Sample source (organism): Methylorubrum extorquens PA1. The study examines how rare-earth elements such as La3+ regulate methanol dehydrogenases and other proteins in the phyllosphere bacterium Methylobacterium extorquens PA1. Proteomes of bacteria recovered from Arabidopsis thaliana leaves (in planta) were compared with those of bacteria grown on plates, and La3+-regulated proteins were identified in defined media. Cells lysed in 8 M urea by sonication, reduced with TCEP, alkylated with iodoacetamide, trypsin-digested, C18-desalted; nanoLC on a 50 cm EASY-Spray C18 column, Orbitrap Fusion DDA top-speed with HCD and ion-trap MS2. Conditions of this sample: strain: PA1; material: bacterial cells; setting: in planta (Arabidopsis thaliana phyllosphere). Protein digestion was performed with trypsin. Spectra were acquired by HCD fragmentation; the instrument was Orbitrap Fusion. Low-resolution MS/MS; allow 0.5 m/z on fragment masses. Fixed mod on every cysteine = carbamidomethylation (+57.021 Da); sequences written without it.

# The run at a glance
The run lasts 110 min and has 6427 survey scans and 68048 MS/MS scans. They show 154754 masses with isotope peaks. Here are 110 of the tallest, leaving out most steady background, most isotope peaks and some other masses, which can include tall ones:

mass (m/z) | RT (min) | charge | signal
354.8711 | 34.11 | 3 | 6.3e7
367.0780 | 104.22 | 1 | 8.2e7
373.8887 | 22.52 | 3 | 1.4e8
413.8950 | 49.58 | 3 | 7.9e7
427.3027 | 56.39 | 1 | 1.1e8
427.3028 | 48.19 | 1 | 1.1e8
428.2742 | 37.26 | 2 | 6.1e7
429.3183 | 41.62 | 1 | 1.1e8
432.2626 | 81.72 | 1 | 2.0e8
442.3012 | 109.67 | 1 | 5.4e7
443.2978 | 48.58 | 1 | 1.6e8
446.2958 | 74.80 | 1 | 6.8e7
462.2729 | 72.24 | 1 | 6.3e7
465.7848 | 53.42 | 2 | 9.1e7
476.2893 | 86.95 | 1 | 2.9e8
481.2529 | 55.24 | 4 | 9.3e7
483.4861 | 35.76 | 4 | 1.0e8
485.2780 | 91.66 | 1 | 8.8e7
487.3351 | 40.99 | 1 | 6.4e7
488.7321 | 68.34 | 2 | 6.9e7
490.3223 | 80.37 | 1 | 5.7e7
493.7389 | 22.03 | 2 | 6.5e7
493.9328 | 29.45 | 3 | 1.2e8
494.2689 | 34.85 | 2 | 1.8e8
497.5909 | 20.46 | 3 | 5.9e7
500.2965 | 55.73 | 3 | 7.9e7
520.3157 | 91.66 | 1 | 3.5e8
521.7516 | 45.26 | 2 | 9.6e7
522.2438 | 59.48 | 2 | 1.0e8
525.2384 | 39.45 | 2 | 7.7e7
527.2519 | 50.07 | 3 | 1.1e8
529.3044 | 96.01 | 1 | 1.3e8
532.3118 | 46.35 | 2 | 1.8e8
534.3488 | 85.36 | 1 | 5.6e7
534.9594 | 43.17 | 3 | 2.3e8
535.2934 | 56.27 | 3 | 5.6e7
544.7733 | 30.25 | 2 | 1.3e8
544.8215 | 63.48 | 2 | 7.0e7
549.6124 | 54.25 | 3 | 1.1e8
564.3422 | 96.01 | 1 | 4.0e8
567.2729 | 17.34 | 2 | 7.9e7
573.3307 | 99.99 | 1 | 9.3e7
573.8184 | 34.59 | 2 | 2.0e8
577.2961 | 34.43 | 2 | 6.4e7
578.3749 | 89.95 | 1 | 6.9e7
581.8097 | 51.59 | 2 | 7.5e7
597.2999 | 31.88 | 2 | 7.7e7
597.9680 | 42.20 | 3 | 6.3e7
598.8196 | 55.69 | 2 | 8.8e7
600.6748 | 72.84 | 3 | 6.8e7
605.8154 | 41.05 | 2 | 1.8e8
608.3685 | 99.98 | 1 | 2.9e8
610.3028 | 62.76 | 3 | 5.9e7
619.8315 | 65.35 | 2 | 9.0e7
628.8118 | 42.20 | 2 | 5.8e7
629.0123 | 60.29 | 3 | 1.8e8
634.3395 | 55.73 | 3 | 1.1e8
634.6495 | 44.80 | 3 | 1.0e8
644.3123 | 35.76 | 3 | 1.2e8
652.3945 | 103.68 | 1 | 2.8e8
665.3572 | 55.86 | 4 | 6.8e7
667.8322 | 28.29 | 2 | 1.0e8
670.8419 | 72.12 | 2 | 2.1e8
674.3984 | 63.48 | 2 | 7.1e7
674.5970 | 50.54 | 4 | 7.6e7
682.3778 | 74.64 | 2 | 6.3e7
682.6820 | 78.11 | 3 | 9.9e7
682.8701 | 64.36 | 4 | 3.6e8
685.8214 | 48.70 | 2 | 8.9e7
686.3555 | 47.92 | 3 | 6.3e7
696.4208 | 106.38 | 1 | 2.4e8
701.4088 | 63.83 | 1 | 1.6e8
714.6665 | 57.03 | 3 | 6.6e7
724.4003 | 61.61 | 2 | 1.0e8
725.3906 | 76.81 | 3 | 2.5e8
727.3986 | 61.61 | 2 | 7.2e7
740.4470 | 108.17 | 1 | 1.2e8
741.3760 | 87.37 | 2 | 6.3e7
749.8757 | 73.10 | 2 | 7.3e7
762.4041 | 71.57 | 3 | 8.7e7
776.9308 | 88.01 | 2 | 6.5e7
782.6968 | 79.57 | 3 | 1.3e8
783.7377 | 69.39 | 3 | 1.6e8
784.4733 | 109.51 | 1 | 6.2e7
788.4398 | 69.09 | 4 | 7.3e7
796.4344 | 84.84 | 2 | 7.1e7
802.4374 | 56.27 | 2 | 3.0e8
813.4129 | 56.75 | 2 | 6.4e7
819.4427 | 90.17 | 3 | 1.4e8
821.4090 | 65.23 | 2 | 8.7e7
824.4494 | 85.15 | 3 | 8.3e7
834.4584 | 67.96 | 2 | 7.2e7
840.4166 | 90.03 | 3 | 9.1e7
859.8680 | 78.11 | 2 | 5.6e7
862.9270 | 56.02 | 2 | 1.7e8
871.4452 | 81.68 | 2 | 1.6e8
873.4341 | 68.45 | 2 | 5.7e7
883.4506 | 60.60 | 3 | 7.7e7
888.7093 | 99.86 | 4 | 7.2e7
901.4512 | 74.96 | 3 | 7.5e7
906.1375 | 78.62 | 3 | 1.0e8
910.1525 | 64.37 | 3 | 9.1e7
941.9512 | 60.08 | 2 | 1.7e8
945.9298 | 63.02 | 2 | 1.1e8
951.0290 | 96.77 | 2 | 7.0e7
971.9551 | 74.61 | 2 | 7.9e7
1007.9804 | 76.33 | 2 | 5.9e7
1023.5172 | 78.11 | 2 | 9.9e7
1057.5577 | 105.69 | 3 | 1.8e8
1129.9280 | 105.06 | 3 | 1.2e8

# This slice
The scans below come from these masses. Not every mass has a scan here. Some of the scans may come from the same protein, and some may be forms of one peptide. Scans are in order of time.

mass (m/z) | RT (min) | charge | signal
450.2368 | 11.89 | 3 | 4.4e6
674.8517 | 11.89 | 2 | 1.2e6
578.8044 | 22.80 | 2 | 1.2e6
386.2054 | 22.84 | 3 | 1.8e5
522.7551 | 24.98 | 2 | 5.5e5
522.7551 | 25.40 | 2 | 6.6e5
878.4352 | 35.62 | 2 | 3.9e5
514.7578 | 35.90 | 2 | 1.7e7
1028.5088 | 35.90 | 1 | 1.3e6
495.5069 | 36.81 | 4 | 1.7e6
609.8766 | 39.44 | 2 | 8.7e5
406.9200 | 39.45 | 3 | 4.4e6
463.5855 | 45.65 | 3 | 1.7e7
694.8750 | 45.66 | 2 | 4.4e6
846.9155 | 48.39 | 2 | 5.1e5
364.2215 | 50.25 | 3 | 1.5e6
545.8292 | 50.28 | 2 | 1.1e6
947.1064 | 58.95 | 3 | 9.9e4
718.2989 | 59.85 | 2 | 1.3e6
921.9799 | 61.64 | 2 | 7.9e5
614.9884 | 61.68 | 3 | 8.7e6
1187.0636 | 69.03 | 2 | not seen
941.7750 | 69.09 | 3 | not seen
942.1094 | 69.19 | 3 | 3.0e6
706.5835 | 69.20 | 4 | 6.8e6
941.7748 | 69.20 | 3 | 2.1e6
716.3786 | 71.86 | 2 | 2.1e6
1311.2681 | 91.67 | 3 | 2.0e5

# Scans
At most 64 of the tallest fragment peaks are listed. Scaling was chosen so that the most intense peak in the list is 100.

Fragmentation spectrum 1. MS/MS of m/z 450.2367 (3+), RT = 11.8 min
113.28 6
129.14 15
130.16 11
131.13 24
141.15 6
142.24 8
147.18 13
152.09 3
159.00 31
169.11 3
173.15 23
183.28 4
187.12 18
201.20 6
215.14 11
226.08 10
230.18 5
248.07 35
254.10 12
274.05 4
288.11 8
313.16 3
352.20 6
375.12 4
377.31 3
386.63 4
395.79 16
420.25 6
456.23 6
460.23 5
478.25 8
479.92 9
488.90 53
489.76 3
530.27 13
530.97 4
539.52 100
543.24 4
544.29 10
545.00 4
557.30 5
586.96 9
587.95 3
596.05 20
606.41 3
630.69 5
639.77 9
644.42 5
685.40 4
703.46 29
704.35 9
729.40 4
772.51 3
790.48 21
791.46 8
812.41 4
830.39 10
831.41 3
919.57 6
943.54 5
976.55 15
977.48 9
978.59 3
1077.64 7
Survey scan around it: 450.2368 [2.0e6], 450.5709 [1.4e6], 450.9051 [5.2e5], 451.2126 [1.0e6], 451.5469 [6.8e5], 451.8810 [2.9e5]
Potential peptides: {"ASLTGESPKTETK": "99%"}
Source protein: Putative general stress protein (BK022_09425, A0A1S1PA54, Methylorubrum extorquens)
Interpreted peaks: 147.18 = y1+; 248.07 = y2+; 377.31 = y3+; 478.25 = y4+; 606.41 = y5+; 703.46 = y6+; 352.20 = y6++; 790.48 = y7+; 395.79 = y7++; 919.57 = y8+; 976.55 = y9+; 488.90 = y9++; 1077.64 = y10+; 539.52 = y10++; 596.05 = y11++; 639.77 = y12++; 159.00 = b2+; 187.12 = b4++; 129.14 = y1-H2O+; 230.18 = y2-H2O+; 685.40 = y6-H2O+; 772.51 = y7-H2O+; 479.92 = y9-H2O++; 530.27 = y10-H2O++; 586.96 = y11-H2O++; 141.15 = b2-H2O+; 254.10 = b3-H2O+; 131.13 = a2+; 704.35 = y6+ isotope; 791.46 = y7+ isotope; 977.48 = y9+ isotope

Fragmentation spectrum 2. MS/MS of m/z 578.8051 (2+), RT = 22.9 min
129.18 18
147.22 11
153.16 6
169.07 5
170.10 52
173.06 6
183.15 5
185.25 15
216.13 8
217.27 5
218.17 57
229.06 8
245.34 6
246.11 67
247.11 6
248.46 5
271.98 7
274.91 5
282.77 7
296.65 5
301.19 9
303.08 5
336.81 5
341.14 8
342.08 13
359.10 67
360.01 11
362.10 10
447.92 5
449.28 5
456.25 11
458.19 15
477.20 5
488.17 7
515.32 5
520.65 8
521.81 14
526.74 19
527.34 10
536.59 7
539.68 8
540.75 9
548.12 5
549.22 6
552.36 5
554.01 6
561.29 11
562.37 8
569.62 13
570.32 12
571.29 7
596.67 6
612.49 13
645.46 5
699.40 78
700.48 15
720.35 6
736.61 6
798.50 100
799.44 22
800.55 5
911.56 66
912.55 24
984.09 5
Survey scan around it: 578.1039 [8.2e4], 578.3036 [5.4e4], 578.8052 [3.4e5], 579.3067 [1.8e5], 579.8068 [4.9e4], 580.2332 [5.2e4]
Potential peptides: {"NMLVSYSSKK": "99%"}
Source protein: Aldehyde dehydrogenase (aldA, A0A1S1P1Q5, Methylorubrum extorquens)
Interpreted peaks: 147.22 = y1+; 362.10 = y3+; 449.28 = y4+; 612.49 = y5+; 699.40 = y6+; 798.50 = y7+; 911.56 = y8+; 456.25 = y8++; 521.81 = y9++; 246.11 = b2+; 359.10 = b3+; 458.19 = b4+; 129.18 = y1-H2O+; 229.06 = b2-NH3+; 341.14 = b3-H2O+; 342.08 = b3-NH3+; 527.34 = b5-H2O+; 218.17 = a2+; 360.01 = b3+ isotope; 700.48 = y6+ isotope; 799.44 = y7+ isotope; 912.55 = y8+ isotope

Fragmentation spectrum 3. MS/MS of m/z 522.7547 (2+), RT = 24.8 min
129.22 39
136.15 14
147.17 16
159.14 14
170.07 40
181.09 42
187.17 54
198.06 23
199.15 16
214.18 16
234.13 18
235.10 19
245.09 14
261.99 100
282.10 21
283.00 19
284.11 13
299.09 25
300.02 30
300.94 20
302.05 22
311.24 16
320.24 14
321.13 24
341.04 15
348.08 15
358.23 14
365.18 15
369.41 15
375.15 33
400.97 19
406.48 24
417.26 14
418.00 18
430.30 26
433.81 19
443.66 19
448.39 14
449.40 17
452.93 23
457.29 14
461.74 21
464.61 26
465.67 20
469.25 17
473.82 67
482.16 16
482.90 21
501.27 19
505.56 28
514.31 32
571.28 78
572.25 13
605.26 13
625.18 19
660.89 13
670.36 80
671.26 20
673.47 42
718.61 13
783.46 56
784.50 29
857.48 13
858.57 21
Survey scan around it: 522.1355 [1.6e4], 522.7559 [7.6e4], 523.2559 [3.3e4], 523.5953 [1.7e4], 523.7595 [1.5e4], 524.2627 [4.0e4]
Potential peptides: {"NM(+15.99)LVSYSSK": "99%"}
Source protein: Aldehyde dehydrogenase (aldA, A0A1S1P1Q5, Methylorubrum extorquens)
Interpreted peaks: 147.17 = y1+; 234.13 = y2+; 321.13 = y3+; 571.28 = y5+; 670.36 = y6+; 783.46 = y7+; 261.99 = b2+; 375.15 = b3+; 245.09 = b2-NH3+; 136.15 = immonium Y; 572.25 = y5+ isotope; 671.26 = y6+ isotope; 784.50 = y7+ isotope

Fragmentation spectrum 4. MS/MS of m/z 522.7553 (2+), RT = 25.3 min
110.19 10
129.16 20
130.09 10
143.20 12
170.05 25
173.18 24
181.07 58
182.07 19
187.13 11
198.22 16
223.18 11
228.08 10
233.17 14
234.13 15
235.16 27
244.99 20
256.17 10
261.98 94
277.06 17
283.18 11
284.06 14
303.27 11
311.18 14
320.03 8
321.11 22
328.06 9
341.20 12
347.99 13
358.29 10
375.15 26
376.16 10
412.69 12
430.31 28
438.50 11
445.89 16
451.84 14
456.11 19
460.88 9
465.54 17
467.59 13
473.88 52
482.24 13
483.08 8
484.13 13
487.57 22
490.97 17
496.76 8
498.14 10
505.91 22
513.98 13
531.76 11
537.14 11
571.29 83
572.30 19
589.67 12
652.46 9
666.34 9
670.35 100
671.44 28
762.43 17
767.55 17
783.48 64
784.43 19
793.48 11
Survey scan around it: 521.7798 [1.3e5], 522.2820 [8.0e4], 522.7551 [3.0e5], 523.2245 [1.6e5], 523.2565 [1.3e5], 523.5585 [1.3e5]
Same precursor as scan 3. Recurring here: that scan's b2+, b3+, y2+, y3+, y5+, y6+ and y7+.
Potential peptides: {"NM(+15.99)LVSYSSK": "99%"}
Source protein: Aldehyde dehydrogenase (aldA, A0A1S1P1Q5, Methylorubrum extorquens)
Interpreted peaks: 234.13 = y2+; 321.11 = y3+; 484.13 = y4+; 571.29 = y5+; 670.35 = y6+; 783.48 = y7+; 261.98 = b2+; 375.15 = b3+; 244.99 = b2-NH3+; 513.98 = p-H2O++; 572.30 = y5+ isotope; 671.44 = y6+ isotope; 784.43 = y7+ isotope

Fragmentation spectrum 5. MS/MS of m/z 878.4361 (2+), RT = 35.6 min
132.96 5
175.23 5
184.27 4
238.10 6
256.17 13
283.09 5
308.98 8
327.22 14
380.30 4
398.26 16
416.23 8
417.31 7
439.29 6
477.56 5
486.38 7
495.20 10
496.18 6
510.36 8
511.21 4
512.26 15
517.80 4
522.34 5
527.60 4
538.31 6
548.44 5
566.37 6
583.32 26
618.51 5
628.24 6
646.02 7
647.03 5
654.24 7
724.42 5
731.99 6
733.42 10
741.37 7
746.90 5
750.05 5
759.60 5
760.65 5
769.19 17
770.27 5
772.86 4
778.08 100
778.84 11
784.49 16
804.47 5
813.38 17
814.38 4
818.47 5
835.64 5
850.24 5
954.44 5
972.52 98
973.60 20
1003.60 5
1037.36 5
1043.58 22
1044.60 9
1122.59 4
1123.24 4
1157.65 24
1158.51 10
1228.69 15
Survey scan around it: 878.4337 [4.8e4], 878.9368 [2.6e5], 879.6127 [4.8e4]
Potential peptides: none found

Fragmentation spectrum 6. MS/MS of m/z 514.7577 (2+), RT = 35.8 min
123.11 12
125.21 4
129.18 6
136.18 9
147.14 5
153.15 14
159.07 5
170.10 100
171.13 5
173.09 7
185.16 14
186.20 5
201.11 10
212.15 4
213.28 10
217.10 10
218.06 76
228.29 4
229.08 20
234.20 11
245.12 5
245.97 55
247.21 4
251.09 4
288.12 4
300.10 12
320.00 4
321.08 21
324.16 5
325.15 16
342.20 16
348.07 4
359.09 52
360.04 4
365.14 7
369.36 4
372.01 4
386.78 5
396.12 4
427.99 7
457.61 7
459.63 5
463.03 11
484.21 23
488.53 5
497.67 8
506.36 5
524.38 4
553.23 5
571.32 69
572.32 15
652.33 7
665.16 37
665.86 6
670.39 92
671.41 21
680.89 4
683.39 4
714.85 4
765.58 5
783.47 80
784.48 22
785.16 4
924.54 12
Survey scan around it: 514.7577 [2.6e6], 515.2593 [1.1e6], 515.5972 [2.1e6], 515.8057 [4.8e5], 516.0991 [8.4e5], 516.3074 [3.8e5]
Relative to scan 3, this peptide measures about 15.99 Da lighter. The peaks in common include that scan's y1+, y2+, y3+, y5+, y6+ and y7+. Shifted by that mass: scan 3's b2+ to 245.97, b3+ to 359.09.
Potential peptides: {"NMLVSYSSK": "99%"}
Source protein: Aldehyde dehydrogenase (aldA, A0A1S1P1Q5, Methylorubrum extorquens)
Interpreted peaks: 147.14 = y1+; 234.20 = y2+; 321.08 = y3+; 484.21 = y4+; 571.32 = y5+; 670.39 = y6+; 783.47 = y7+; 245.97 = b2+; 359.09 = b3+; 129.18 = y1-H2O+; 217.10 = y2-NH3+; 553.23 = y5-H2O+; 652.33 = y6-H2O+; 229.08 = b2-NH3+; 342.20 = b3-NH3+; 218.06 = a2+; 136.18 = immonium Y; 360.04 = b3+ isotope; 572.32 = y5+ isotope; 671.41 = y6+ isotope; 784.48 = y7+ isotope

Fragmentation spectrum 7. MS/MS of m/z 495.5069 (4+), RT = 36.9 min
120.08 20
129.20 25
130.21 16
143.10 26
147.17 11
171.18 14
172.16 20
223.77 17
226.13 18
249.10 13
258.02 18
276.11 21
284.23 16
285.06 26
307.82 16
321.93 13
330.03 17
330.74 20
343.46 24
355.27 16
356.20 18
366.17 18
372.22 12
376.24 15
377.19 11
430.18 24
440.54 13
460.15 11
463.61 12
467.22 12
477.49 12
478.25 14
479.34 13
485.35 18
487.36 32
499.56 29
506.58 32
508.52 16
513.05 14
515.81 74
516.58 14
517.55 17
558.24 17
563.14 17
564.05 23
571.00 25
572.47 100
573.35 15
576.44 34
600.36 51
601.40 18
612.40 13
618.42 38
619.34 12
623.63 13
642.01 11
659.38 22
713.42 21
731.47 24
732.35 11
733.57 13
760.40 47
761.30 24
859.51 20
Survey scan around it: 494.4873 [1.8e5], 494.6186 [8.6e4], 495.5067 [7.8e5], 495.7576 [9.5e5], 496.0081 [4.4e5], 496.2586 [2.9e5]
Potential peptides: unassigned

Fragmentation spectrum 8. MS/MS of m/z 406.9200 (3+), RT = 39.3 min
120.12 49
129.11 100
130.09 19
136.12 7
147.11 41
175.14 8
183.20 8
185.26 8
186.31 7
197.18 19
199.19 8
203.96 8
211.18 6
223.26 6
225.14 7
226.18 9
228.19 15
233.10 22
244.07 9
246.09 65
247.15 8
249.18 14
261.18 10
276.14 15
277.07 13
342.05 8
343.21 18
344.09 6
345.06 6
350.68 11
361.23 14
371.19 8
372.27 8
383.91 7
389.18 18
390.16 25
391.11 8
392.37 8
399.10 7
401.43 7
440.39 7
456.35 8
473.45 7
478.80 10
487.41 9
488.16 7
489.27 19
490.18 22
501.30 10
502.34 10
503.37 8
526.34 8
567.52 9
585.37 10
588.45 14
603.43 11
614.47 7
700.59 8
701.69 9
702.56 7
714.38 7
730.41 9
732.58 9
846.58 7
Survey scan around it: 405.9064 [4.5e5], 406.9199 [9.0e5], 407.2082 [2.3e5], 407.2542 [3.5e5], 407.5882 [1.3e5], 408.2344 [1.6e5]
Potential peptides: {"KLFELVKDVK": "99%"}
Source protein: Putative general stress protein (BK022_09425, A0A1S1PA54, Methylorubrum extorquens)
Interpreted peaks: 147.11 = y1+; 246.09 = y2+; 361.23 = y3+; 489.27 = y4+; 588.45 = y5+; 389.18 = b3+; 730.41 = b6+; 487.41 = b8++; 129.11 = y1-H2O+; 228.19 = y2-H2O+; 343.21 = y3-H2O+; 225.14 = b2-NH3+; 371.19 = b3-H2O+; 501.30 = b4-NH3+; 120.12 = immonium F

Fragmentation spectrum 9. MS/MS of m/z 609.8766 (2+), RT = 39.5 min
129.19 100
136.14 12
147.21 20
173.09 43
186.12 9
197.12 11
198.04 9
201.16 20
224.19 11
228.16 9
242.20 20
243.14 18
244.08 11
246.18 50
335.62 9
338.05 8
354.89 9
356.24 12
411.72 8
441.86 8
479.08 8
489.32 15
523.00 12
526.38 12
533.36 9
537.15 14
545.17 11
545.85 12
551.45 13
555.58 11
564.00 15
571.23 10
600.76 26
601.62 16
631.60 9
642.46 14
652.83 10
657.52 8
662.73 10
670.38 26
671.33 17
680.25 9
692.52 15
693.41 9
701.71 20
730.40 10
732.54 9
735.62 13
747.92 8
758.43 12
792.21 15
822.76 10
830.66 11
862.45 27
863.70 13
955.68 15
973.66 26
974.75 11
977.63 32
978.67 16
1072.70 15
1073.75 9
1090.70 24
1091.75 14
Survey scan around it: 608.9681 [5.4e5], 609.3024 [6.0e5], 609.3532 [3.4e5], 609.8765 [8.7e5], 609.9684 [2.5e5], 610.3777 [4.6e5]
Same neutral mass as scan 8, at another charge and at about the same time. Shared peaks include that scan's y1+, y2+ and y4+.
Potential peptides: {"KLFELVKDVK": "99%"}
Source protein: Putative general stress protein (BK022_09425, A0A1S1PA54, Methylorubrum extorquens)
Interpreted peaks: 147.21 = y1+; 246.18 = y2+; 489.32 = y4+; 977.63 = y8+; 1090.70 = y9+; 545.85 = y9++; 242.20 = b2+; 973.66 = b8+; 1072.70 = b9+; 129.19 = y1-H2O+; 224.19 = b2-H2O+; 955.68 = b8-H2O+; 974.75 = b8+ isotope; 978.67 = y8+ isotope; 1073.75 = b9+ isotope; 1091.75 = y9+ isotope

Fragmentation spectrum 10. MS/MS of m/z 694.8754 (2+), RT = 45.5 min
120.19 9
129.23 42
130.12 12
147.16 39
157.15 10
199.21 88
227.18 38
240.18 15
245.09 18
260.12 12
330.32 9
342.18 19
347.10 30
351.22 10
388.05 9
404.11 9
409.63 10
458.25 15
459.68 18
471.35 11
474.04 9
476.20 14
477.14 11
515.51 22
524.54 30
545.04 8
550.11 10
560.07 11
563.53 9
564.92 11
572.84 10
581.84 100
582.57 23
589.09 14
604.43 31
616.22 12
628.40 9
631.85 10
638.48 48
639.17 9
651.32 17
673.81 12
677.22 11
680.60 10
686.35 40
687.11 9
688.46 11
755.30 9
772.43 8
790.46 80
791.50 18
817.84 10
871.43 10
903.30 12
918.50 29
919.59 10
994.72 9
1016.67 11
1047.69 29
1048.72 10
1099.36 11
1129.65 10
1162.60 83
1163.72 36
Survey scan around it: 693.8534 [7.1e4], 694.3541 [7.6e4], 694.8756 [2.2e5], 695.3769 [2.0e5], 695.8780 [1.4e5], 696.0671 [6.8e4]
Potential peptides: {"LIDEKWQESLK": "99%"}
Source protein: Putative general stress protein (BK022_09425, A0A1S1PA54, Methylorubrum extorquens)
Interpreted peaks: 147.16 = y1+; 260.12 = y2+; 476.20 = y4+; 604.43 = y5+; 790.46 = y6+; 918.50 = y7+; 1047.69 = y8+; 524.54 = y8++; 1162.60 = y9+; 581.84 = y9++; 638.48 = y10++; 227.18 = b2+; 342.18 = b3+; 471.35 = b4+; 1129.65 = b9+; 129.23 = y1-H2O+; 458.25 = y4-H2O+; 772.43 = y6-H2O+; 199.21 = a2+; 686.35 = p-H2O++; 791.50 = y6+ isotope; 919.59 = y7+ isotope; 1048.72 = y8+ isotope; 1163.72 = y9+ isotope

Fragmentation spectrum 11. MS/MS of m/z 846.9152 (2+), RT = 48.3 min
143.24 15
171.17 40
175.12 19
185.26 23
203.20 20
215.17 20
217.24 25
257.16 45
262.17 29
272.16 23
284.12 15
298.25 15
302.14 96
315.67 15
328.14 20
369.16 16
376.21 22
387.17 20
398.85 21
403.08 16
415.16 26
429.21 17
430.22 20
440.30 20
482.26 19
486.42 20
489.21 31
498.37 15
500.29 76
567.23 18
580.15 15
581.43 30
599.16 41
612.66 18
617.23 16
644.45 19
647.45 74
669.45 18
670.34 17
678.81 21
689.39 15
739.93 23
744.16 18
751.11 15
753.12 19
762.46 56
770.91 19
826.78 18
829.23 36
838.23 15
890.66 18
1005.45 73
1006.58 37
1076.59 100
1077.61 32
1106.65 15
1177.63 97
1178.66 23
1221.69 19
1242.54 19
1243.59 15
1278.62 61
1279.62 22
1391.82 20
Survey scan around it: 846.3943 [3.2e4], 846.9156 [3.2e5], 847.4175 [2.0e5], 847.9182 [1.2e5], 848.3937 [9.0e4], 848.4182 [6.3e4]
Potential peptides: {"VAMLTTADQDGTLNSR": "99%"}
Source protein: Putative general stress protein (BK022_09425, A0A1S1PA54, Methylorubrum extorquens)
Interpreted peaks: 175.12 = y1+; 262.17 = y2+; 376.21 = y3+; 489.21 = y4+; 647.45 = y6+; 762.46 = y7+; 1005.45 = y9+; 1076.59 = y10+; 1177.63 = y11+; 1278.62 = y12+; 1391.82 = y13+; 171.17 = b2+; 302.14 = b3+; 415.16 = b4+; 617.23 = b6+; 284.12 = b3-H2O+; 498.37 = b5-H2O+; 387.17 = a4+; 838.23 = p-H2O++; 1006.58 = y9+ isotope; 1077.61 = y10+ isotope; 1178.66 = y11+ isotope; 1279.62 = y12+ isotope

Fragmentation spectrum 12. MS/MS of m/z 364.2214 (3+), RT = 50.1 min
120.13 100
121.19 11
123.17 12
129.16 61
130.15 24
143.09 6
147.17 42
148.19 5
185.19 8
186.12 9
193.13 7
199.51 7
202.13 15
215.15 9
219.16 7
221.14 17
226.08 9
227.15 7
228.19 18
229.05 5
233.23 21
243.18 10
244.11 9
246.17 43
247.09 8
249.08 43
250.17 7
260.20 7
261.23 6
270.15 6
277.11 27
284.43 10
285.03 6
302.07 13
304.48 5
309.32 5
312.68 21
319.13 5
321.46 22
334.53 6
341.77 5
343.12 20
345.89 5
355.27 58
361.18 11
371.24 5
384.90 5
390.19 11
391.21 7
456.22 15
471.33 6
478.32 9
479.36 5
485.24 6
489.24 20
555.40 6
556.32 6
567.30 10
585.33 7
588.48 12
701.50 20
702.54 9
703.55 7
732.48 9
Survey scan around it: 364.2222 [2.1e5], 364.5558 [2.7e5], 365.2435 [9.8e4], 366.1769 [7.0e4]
Relative to scan 8, this peptide measures about 128.10 Da lighter. Shared peaks include that scan's y1+, y2+, y3+ and y5+.
Potential peptides: {"LFELVKDVK": "99%"}
Source protein: Putative general stress protein (BK022_09425, A0A1S1PA54, Methylorubrum extorquens)
Interpreted peaks: 147.17 = y1+; 246.17 = y2+; 361.18 = y3+; 588.48 = y5+; 701.50 = y6+; 390.19 = b3+; 129.16 = y1-H2O+; 228.19 = y2-H2O+; 471.33 = y4-H2O+; 485.24 = b4-H2O+; 233.23 = a2+; 243.18 = b2-H2O+ or b4-H2O++; 489.24 = y4+ or y8++; 120.13 = immonium F; 702.54 = y6+ isotope

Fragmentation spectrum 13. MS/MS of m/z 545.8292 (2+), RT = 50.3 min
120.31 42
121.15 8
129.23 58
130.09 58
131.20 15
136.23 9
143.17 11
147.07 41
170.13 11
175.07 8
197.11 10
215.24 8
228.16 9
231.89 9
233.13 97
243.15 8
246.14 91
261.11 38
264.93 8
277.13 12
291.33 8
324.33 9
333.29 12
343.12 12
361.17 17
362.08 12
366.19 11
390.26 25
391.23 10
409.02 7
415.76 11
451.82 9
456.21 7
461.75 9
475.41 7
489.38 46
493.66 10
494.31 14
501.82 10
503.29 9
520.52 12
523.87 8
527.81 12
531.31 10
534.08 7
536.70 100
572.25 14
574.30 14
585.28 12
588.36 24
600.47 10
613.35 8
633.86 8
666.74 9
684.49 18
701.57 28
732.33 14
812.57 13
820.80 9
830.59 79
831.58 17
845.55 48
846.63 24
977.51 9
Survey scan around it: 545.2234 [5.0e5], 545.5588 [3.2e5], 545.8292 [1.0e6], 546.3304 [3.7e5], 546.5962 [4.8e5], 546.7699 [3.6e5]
The same neutral mass as scan 12, at another charge and at about the same time. Recurring here: scan 12's b3+, y1+, y2+, y3+, y5+ and y6+.
Potential peptides: {"LFELVKDVK": "99%"}
Source protein: Putative general stress protein (BK022_09425, A0A1S1PA54, Methylorubrum extorquens)
Interpreted peaks: 147.07 = y1+; 246.14 = y2+; 361.17 = y3+; 489.38 = y4+; 588.36 = y5+; 701.57 = y6+; 830.59 = y7+; 415.76 = y7++; 977.51 = y8+; 261.11 = b2+; 390.26 = b3+; 503.29 = b4+; 845.55 = b7+; 129.23 = y1-H2O+; 130.09 = y1-NH3+; 228.16 = y2-H2O+; 684.49 = y6-NH3+; 243.15 = b2-H2O+; 233.13 = a2+; 475.41 = a4+; 536.70 = p-H2O++; 120.31 = immonium F; 831.58 = y7+ isotope; 846.63 = b7+ isotope

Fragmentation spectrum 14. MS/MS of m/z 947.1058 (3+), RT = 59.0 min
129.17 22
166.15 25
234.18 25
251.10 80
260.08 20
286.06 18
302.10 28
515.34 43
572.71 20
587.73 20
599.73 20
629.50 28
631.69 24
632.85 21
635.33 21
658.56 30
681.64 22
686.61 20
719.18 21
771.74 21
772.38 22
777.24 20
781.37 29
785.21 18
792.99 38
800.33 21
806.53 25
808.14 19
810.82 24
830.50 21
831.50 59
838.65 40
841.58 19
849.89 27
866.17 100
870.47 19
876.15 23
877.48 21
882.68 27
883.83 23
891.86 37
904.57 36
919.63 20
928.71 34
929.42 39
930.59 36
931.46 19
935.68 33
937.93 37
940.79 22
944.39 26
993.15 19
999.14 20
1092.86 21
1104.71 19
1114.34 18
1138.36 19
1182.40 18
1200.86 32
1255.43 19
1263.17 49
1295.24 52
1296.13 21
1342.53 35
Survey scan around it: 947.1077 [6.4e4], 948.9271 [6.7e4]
Potential peptides: {"IHPEQGEYWDSPSSTM(+15.99)VHLYGYVK": "90%"}
Source protein: Putative general stress protein (BK022_09425, A0A1S1PA54, Methylorubrum extorquens)
Interpreted peaks: 792.99 = y14++; 1182.40 = y20++; 831.50 = y21+++; 1295.24 = y22++; 251.10 = b2+; 1255.43 = b10+; 1342.53 = b11+; 129.17 = y1-H2O+; 841.58 = y15-H2O++; 629.50 = y5+ or y16+++

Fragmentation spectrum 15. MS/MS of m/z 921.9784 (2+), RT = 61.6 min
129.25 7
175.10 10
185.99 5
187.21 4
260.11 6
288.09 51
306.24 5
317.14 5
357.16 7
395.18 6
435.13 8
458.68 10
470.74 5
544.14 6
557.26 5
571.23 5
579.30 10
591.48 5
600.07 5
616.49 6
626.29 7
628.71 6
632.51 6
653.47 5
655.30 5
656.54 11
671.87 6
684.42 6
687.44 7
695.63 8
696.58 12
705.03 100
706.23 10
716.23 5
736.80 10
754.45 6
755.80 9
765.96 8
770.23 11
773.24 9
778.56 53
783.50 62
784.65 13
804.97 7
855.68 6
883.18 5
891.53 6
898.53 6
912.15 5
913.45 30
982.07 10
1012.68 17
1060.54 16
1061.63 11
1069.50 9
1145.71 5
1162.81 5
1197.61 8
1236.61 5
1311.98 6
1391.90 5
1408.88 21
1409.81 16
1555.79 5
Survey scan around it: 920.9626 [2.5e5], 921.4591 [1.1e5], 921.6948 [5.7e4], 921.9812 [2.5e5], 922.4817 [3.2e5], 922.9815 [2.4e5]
Potential peptides: {"TWFPNGKNDPEVGLIR": "99%"}
Source protein: Putative general stress protein (BK022_09425, A0A1S1PA54, Methylorubrum extorquens)
Interpreted peaks: 175.10 = y1+; 557.26 = y5+; 783.50 = y7+; 898.53 = y8+; 1012.68 = y9+; 1197.61 = y11+; 656.54 = y12++; 1408.88 = y13+; 705.03 = y13++; 435.13 = b3+; 1060.54 = b9+; 579.30 = b10++; 1391.90 = y13-NH3+; 260.11 = a2+; 288.09 = b2+ or y2+; 778.56 = y14++ or b14++; 784.65 = y7+ isotope; 1061.63 = b9+ isotope; 1409.81 = y13+ isotope

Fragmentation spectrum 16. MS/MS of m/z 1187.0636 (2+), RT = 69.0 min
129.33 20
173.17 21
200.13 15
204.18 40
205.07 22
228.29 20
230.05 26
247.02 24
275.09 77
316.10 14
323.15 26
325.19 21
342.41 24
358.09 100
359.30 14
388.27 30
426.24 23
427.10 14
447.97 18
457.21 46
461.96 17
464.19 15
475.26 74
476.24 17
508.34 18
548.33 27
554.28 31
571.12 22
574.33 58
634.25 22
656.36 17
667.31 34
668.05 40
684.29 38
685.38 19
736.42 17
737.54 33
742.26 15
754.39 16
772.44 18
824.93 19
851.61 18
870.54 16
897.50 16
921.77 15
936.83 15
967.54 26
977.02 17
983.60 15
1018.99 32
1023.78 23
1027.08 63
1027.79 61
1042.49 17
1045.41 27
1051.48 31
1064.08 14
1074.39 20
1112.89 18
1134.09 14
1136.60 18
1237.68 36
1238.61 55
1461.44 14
Potential peptides: {"DNQVNLSYSDPSSQTYVSIAGK": "99%"}
Source protein: Putative general stress protein (BK022_09425, A0A1S1PA54, Methylorubrum extorquens)
Interpreted peaks: 204.18 = y2+; 275.09 = y3+; 388.27 = y4+; 475.26 = y5+; 574.33 = y6+; 737.54 = y7+; 1237.68 = y12+; 230.05 = b2+; 358.09 = b3+; 457.21 = b4+; 684.29 = b6+; 1136.60 = b10+; 554.28 = b5-NH3+; 667.31 = b6-NH3+; 754.39 = b7-NH3+; 656.36 = a6+; 571.12 = b5+ or y11++; 476.24 = y5+ isotope; 685.38 = b6+ isotope

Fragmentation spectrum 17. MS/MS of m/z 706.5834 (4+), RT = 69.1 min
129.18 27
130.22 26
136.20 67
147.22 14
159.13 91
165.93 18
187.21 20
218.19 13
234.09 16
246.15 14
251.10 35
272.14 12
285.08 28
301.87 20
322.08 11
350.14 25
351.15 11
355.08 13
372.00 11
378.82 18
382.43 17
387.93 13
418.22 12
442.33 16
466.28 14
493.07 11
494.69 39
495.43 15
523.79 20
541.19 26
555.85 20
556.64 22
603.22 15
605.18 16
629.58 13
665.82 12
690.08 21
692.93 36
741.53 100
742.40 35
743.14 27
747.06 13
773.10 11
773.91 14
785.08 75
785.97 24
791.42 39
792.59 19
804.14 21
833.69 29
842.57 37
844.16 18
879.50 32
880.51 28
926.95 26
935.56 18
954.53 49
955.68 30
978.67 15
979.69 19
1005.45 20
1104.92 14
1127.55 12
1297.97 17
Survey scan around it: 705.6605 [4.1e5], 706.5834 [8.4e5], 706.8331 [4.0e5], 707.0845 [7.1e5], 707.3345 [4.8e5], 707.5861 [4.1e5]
Potential peptides: {"IHPEQGEYWDSPSSTMVHLYGYVK": "99%"}
Source protein: Putative general stress protein (BK022_09425, A0A1S1PA54, Methylorubrum extorquens)
Interpreted peaks: 147.22 = y1+; 246.15 = y2+; 466.28 = y4+; 742.40 = y6+; 879.50 = y7+; 978.67 = y8+; 692.93 = y12++; 741.53 = y13++; 494.69 = y13+++; 785.08 = y14++; 523.79 = y14+++; 842.57 = y15++; 935.56 = y16++; 251.10 = b2+; 791.42 = b7+; 954.53 = b8+; 129.18 = y1-H2O+; 136.20 = immonium Y; 159.13 = immonium W; 792.59 = b7+ isotope; 955.68 = b8+ isotope

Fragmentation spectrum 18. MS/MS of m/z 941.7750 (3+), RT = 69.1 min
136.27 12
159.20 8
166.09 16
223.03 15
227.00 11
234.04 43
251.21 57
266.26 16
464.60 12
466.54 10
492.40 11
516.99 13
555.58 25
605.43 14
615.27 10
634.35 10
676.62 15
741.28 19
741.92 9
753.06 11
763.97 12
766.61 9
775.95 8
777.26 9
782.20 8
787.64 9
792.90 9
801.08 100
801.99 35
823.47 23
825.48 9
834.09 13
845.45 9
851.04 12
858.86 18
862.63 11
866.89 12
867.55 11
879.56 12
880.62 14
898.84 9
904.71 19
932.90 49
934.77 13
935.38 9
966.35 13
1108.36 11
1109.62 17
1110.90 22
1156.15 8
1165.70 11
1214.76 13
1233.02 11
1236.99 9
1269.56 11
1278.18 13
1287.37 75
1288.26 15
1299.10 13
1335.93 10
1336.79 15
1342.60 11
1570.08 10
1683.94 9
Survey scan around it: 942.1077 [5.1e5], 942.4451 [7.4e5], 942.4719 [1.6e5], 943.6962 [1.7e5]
Same neutral mass as scan 17, in a different charge state and at about the same time. Recurring here: that scan's b2+, y4+, y7+, y13++ and y16++.
Potential peptides: {"IHPEQGEYWDSPSSTMVHLYGYVK": "90%"}
Source protein: Putative general stress protein (BK022_09425, A0A1S1PA54, Methylorubrum extorquens)
Interpreted peaks: 466.54 = y4+; 234.04 = y4++; 879.56 = y7+; 1109.62 = y9+; 555.58 = y9++; 741.28 = y13++; 1683.94 = y15+; 935.38 = y16++; 1287.37 = y22++; 251.21 = b2+; 605.43 = b5+; 1342.60 = b11+; 763.97 = b13++; 775.95 = y14-H2O++; 1278.18 = y22-H2O++; 634.35 = a6+; 136.27 = immonium Y; 159.20 = immonium W

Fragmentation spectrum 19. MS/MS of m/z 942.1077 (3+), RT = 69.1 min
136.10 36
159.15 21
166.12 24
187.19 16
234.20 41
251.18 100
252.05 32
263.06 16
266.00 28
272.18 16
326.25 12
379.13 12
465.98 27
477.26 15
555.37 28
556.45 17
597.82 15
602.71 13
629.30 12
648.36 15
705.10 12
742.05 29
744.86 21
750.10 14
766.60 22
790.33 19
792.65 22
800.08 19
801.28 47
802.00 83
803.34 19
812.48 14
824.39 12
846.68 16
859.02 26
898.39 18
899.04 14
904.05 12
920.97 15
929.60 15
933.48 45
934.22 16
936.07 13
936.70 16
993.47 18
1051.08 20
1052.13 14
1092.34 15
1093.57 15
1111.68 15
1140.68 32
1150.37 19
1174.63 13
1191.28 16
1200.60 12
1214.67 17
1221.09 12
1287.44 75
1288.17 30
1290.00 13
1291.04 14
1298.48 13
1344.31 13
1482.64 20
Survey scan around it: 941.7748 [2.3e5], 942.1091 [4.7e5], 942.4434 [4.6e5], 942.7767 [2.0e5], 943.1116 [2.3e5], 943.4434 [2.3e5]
Potential peptides: {"IHPEQGEYWDSPSSTMVHLYGYVK as its M+1 isotope": "45%", "anything else": "55%"}
Source protein: Putative general stress protein (BK022_09425, A0A1S1PA54, Methylorubrum extorquens), if the peptide is right
Interpreted peaks: 465.98 = y4+; 629.30 = y5+; 555.37 = y9++; 1287.44 = y22++; 251.18 = b2+; 477.26 = b4+; 1140.68 = b9+; 1290.00 = b22++; 136.10 = immonium Y; 159.15 = immonium W

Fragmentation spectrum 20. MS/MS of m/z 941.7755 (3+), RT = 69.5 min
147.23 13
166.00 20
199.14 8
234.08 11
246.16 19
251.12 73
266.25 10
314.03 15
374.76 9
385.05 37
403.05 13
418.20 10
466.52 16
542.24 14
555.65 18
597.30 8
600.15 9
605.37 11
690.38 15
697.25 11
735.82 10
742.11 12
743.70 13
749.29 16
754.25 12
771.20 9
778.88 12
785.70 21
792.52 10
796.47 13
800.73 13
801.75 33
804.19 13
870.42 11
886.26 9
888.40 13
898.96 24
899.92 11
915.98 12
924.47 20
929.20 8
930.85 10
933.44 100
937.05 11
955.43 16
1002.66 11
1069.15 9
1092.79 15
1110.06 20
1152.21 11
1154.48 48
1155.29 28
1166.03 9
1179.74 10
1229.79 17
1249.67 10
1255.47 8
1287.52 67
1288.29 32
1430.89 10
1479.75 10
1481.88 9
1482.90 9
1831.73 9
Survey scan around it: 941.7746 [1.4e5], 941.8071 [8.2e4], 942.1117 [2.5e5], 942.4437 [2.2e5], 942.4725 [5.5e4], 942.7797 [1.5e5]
The same neutral mass as scan 17, in a different charge state and at about the same time. Recurring here: that scan's b2+, y1+, y2+ and y4+.
Potential peptides: {"IHPEQGEYWDSPSSTMVHLYGYVK": "90%"}
Source protein: Putative general stress protein (BK022_09425, A0A1S1PA54, Methylorubrum extorquens)
Interpreted peaks: 147.23 = y1+; 246.16 = y2+; 466.52 = y4+; 555.65 = y9++; 1481.88 = y13+; 1110.06 = y19++; 1287.52 = y22++; 251.12 = b2+; 605.37 = b5+; 1255.47 = b10+; 1179.74 = b20++; 1229.79 = y21-H2O++; 1482.90 = y13+ isotope

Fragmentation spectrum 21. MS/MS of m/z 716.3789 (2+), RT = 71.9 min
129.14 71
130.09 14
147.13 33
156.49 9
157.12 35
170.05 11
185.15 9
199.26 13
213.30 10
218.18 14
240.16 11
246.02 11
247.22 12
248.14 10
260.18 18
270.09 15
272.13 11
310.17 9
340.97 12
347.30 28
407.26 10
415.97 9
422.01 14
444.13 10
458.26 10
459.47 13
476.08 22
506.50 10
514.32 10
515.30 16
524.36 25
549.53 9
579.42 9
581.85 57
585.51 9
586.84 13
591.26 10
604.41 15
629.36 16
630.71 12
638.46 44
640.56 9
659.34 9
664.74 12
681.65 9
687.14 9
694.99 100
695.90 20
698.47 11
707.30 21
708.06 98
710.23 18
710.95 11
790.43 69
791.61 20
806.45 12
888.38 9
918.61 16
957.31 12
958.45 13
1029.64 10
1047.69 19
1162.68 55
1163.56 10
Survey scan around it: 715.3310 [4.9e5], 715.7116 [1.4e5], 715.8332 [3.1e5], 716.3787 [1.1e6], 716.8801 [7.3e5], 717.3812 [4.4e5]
Compared with scan 10, the neutral mass is about 43.01 Da heavier. Shared peaks include scan 10's y5+, y6+, y7+, y8+, y8++, y9+, y9++ and y10++. Shifted by that mass: that scan's b2+ to 270.09, b4+ to 514.32.
Potential peptides: {"(+43.01)-LIDEKWQESLK": "85%", "anything else": "15%"}
Source protein: Putative general stress protein (BK022_09425, A0A1S1PA54, Methylorubrum extorquens)
Interpreted peaks: 147.13 = y1+; 260.18 = y2+; 347.30 = y3+; 476.08 = y4+; 604.41 = y5+; 790.43 = y6+; 918.61 = y7+; 1047.69 = y8+; 524.36 = y8++; 1162.68 = y9+; 581.85 = y9++; 638.46 = y10++; 157.12 = b1+; 270.09 = b2+; 514.32 = b4+; 458.26 = y4-H2O+; 129.14 = a1+; 707.30 = p-H2O++; 791.61 = y6+ isotope; 1163.56 = y9+ isotope

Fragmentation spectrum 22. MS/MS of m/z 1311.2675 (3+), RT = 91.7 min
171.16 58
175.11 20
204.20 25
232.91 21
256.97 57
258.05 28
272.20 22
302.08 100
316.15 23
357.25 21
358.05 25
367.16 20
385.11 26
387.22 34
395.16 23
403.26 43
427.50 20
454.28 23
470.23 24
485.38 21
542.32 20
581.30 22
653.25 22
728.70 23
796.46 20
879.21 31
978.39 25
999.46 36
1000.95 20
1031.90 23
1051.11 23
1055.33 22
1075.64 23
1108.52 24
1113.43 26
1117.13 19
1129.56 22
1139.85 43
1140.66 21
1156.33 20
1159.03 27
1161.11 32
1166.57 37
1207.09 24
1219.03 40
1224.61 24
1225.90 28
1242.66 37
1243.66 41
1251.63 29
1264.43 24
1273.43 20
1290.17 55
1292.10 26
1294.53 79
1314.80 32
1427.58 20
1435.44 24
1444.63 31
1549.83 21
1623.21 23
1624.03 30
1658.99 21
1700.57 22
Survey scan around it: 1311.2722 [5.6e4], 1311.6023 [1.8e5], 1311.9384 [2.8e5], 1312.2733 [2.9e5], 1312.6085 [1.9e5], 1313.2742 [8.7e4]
Potential peptides: {"VAMLTTADQDGTLNSRPM(+15.99)WNNEIDENGDVWFFTK": "85%", "anything else": "15%"}
Source protein: Putative general stress protein (BK022_09425, A0A1S1PA54, Methylorubrum extorquens)
Interpreted peaks: 395.16 = y3+; 542.32 = y4+; 999.46 = y8+; 1113.43 = y9+; 1242.66 = y10+; 1129.56 = y18++; 1623.21 = y27++; 1139.85 = y29+++; 171.16 = b2+; 302.08 = b3+; 1224.61 = y10-H2O+

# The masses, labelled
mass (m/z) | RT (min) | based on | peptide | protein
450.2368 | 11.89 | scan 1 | ASLTGESPKTETK | Putative general stress protein (A0A1S1PA54)
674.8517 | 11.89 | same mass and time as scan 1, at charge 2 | ASLTGESPKTETK | Putative general stress protein (A0A1S1PA54)
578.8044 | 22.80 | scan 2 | NMLVSYSSKK | aldA
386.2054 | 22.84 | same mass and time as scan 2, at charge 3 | NMLVSYSSKK | aldA
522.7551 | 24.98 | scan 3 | NM(+15.99)LVSYSSK | aldA
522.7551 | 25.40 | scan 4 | NM(+15.99)LVSYSSK | aldA
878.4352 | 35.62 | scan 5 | unknown | -
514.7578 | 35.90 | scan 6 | NMLVSYSSK | aldA
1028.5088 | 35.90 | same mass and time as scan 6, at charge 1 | NMLVSYSSK | aldA
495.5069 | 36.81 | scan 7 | unknown | -
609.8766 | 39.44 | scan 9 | KLFELVKDVK | Putative general stress protein (A0A1S1PA54)
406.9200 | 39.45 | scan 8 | KLFELVKDVK | Putative general stress protein (A0A1S1PA54)
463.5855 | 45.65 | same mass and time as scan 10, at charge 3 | LIDEKWQESLK | Putative general stress protein (A0A1S1PA54)
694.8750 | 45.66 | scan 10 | LIDEKWQESLK | Putative general stress protein (A0A1S1PA54)
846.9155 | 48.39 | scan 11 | VAMLTTADQDGTLNSR | Putative general stress protein (A0A1S1PA54)
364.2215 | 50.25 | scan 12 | LFELVKDVK | Putative general stress protein (A0A1S1PA54)
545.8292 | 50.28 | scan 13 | LFELVKDVK | Putative general stress protein (A0A1S1PA54)
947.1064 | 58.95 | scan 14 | IHPEQGEYWDSPSSTM(+15.99)VHLYGYVK | Putative general stress protein (A0A1S1PA54)
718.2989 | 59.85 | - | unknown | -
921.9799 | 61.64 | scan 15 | TWFPNGKNDPEVGLIR | Putative general stress protein (A0A1S1PA54)
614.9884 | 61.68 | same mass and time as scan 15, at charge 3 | TWFPNGKNDPEVGLIR | Putative general stress protein (A0A1S1PA54)
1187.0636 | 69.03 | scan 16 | DNQVNLSYSDPSSQTYVSIAGK | Putative general stress protein (A0A1S1PA54)
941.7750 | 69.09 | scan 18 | IHPEQGEYWDSPSSTMVHLYGYVK | Putative general stress protein (A0A1S1PA54)
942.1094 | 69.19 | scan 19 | IHPEQGEYWDSPSSTMVHLYGYVK as its M+1 isotope (only a guess) | Putative general stress protein (A0A1S1PA54), if the peptide is right
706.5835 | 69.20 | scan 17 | IHPEQGEYWDSPSSTMVHLYGYVK | Putative general stress protein (A0A1S1PA54)
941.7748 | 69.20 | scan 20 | IHPEQGEYWDSPSSTMVHLYGYVK | Putative general stress protein (A0A1S1PA54)
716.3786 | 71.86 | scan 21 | (+43.01)-LIDEKWQESLK | Putative general stress protein (A0A1S1PA54)
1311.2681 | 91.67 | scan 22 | VAMLTTADQDGTLNSRPM(+15.99)WNNEIDENGDVWFFTK | Putative general stress protein (A0A1S1PA54)

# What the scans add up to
- Scans 1, 8, 9, 10, 11, 12, 13, 14, 15, 16, 17, 18, 20, 21 and 22: 9 peptides of Putative general stress protein (BK022_09425, A0A1S1PA54, Methylorubrum extorquens). These scans cover residues 14-57, 69-90 and 99-162 of its 167 residues. Scan 19 may belong here too.
- Scans 2, 3, 4 and 6: 2 peptides of Aldehyde dehydrogenase (aldA, A0A1S1P1Q5, Methylorubrum extorquens). These scans cover residues 494-503 of its 507 residues.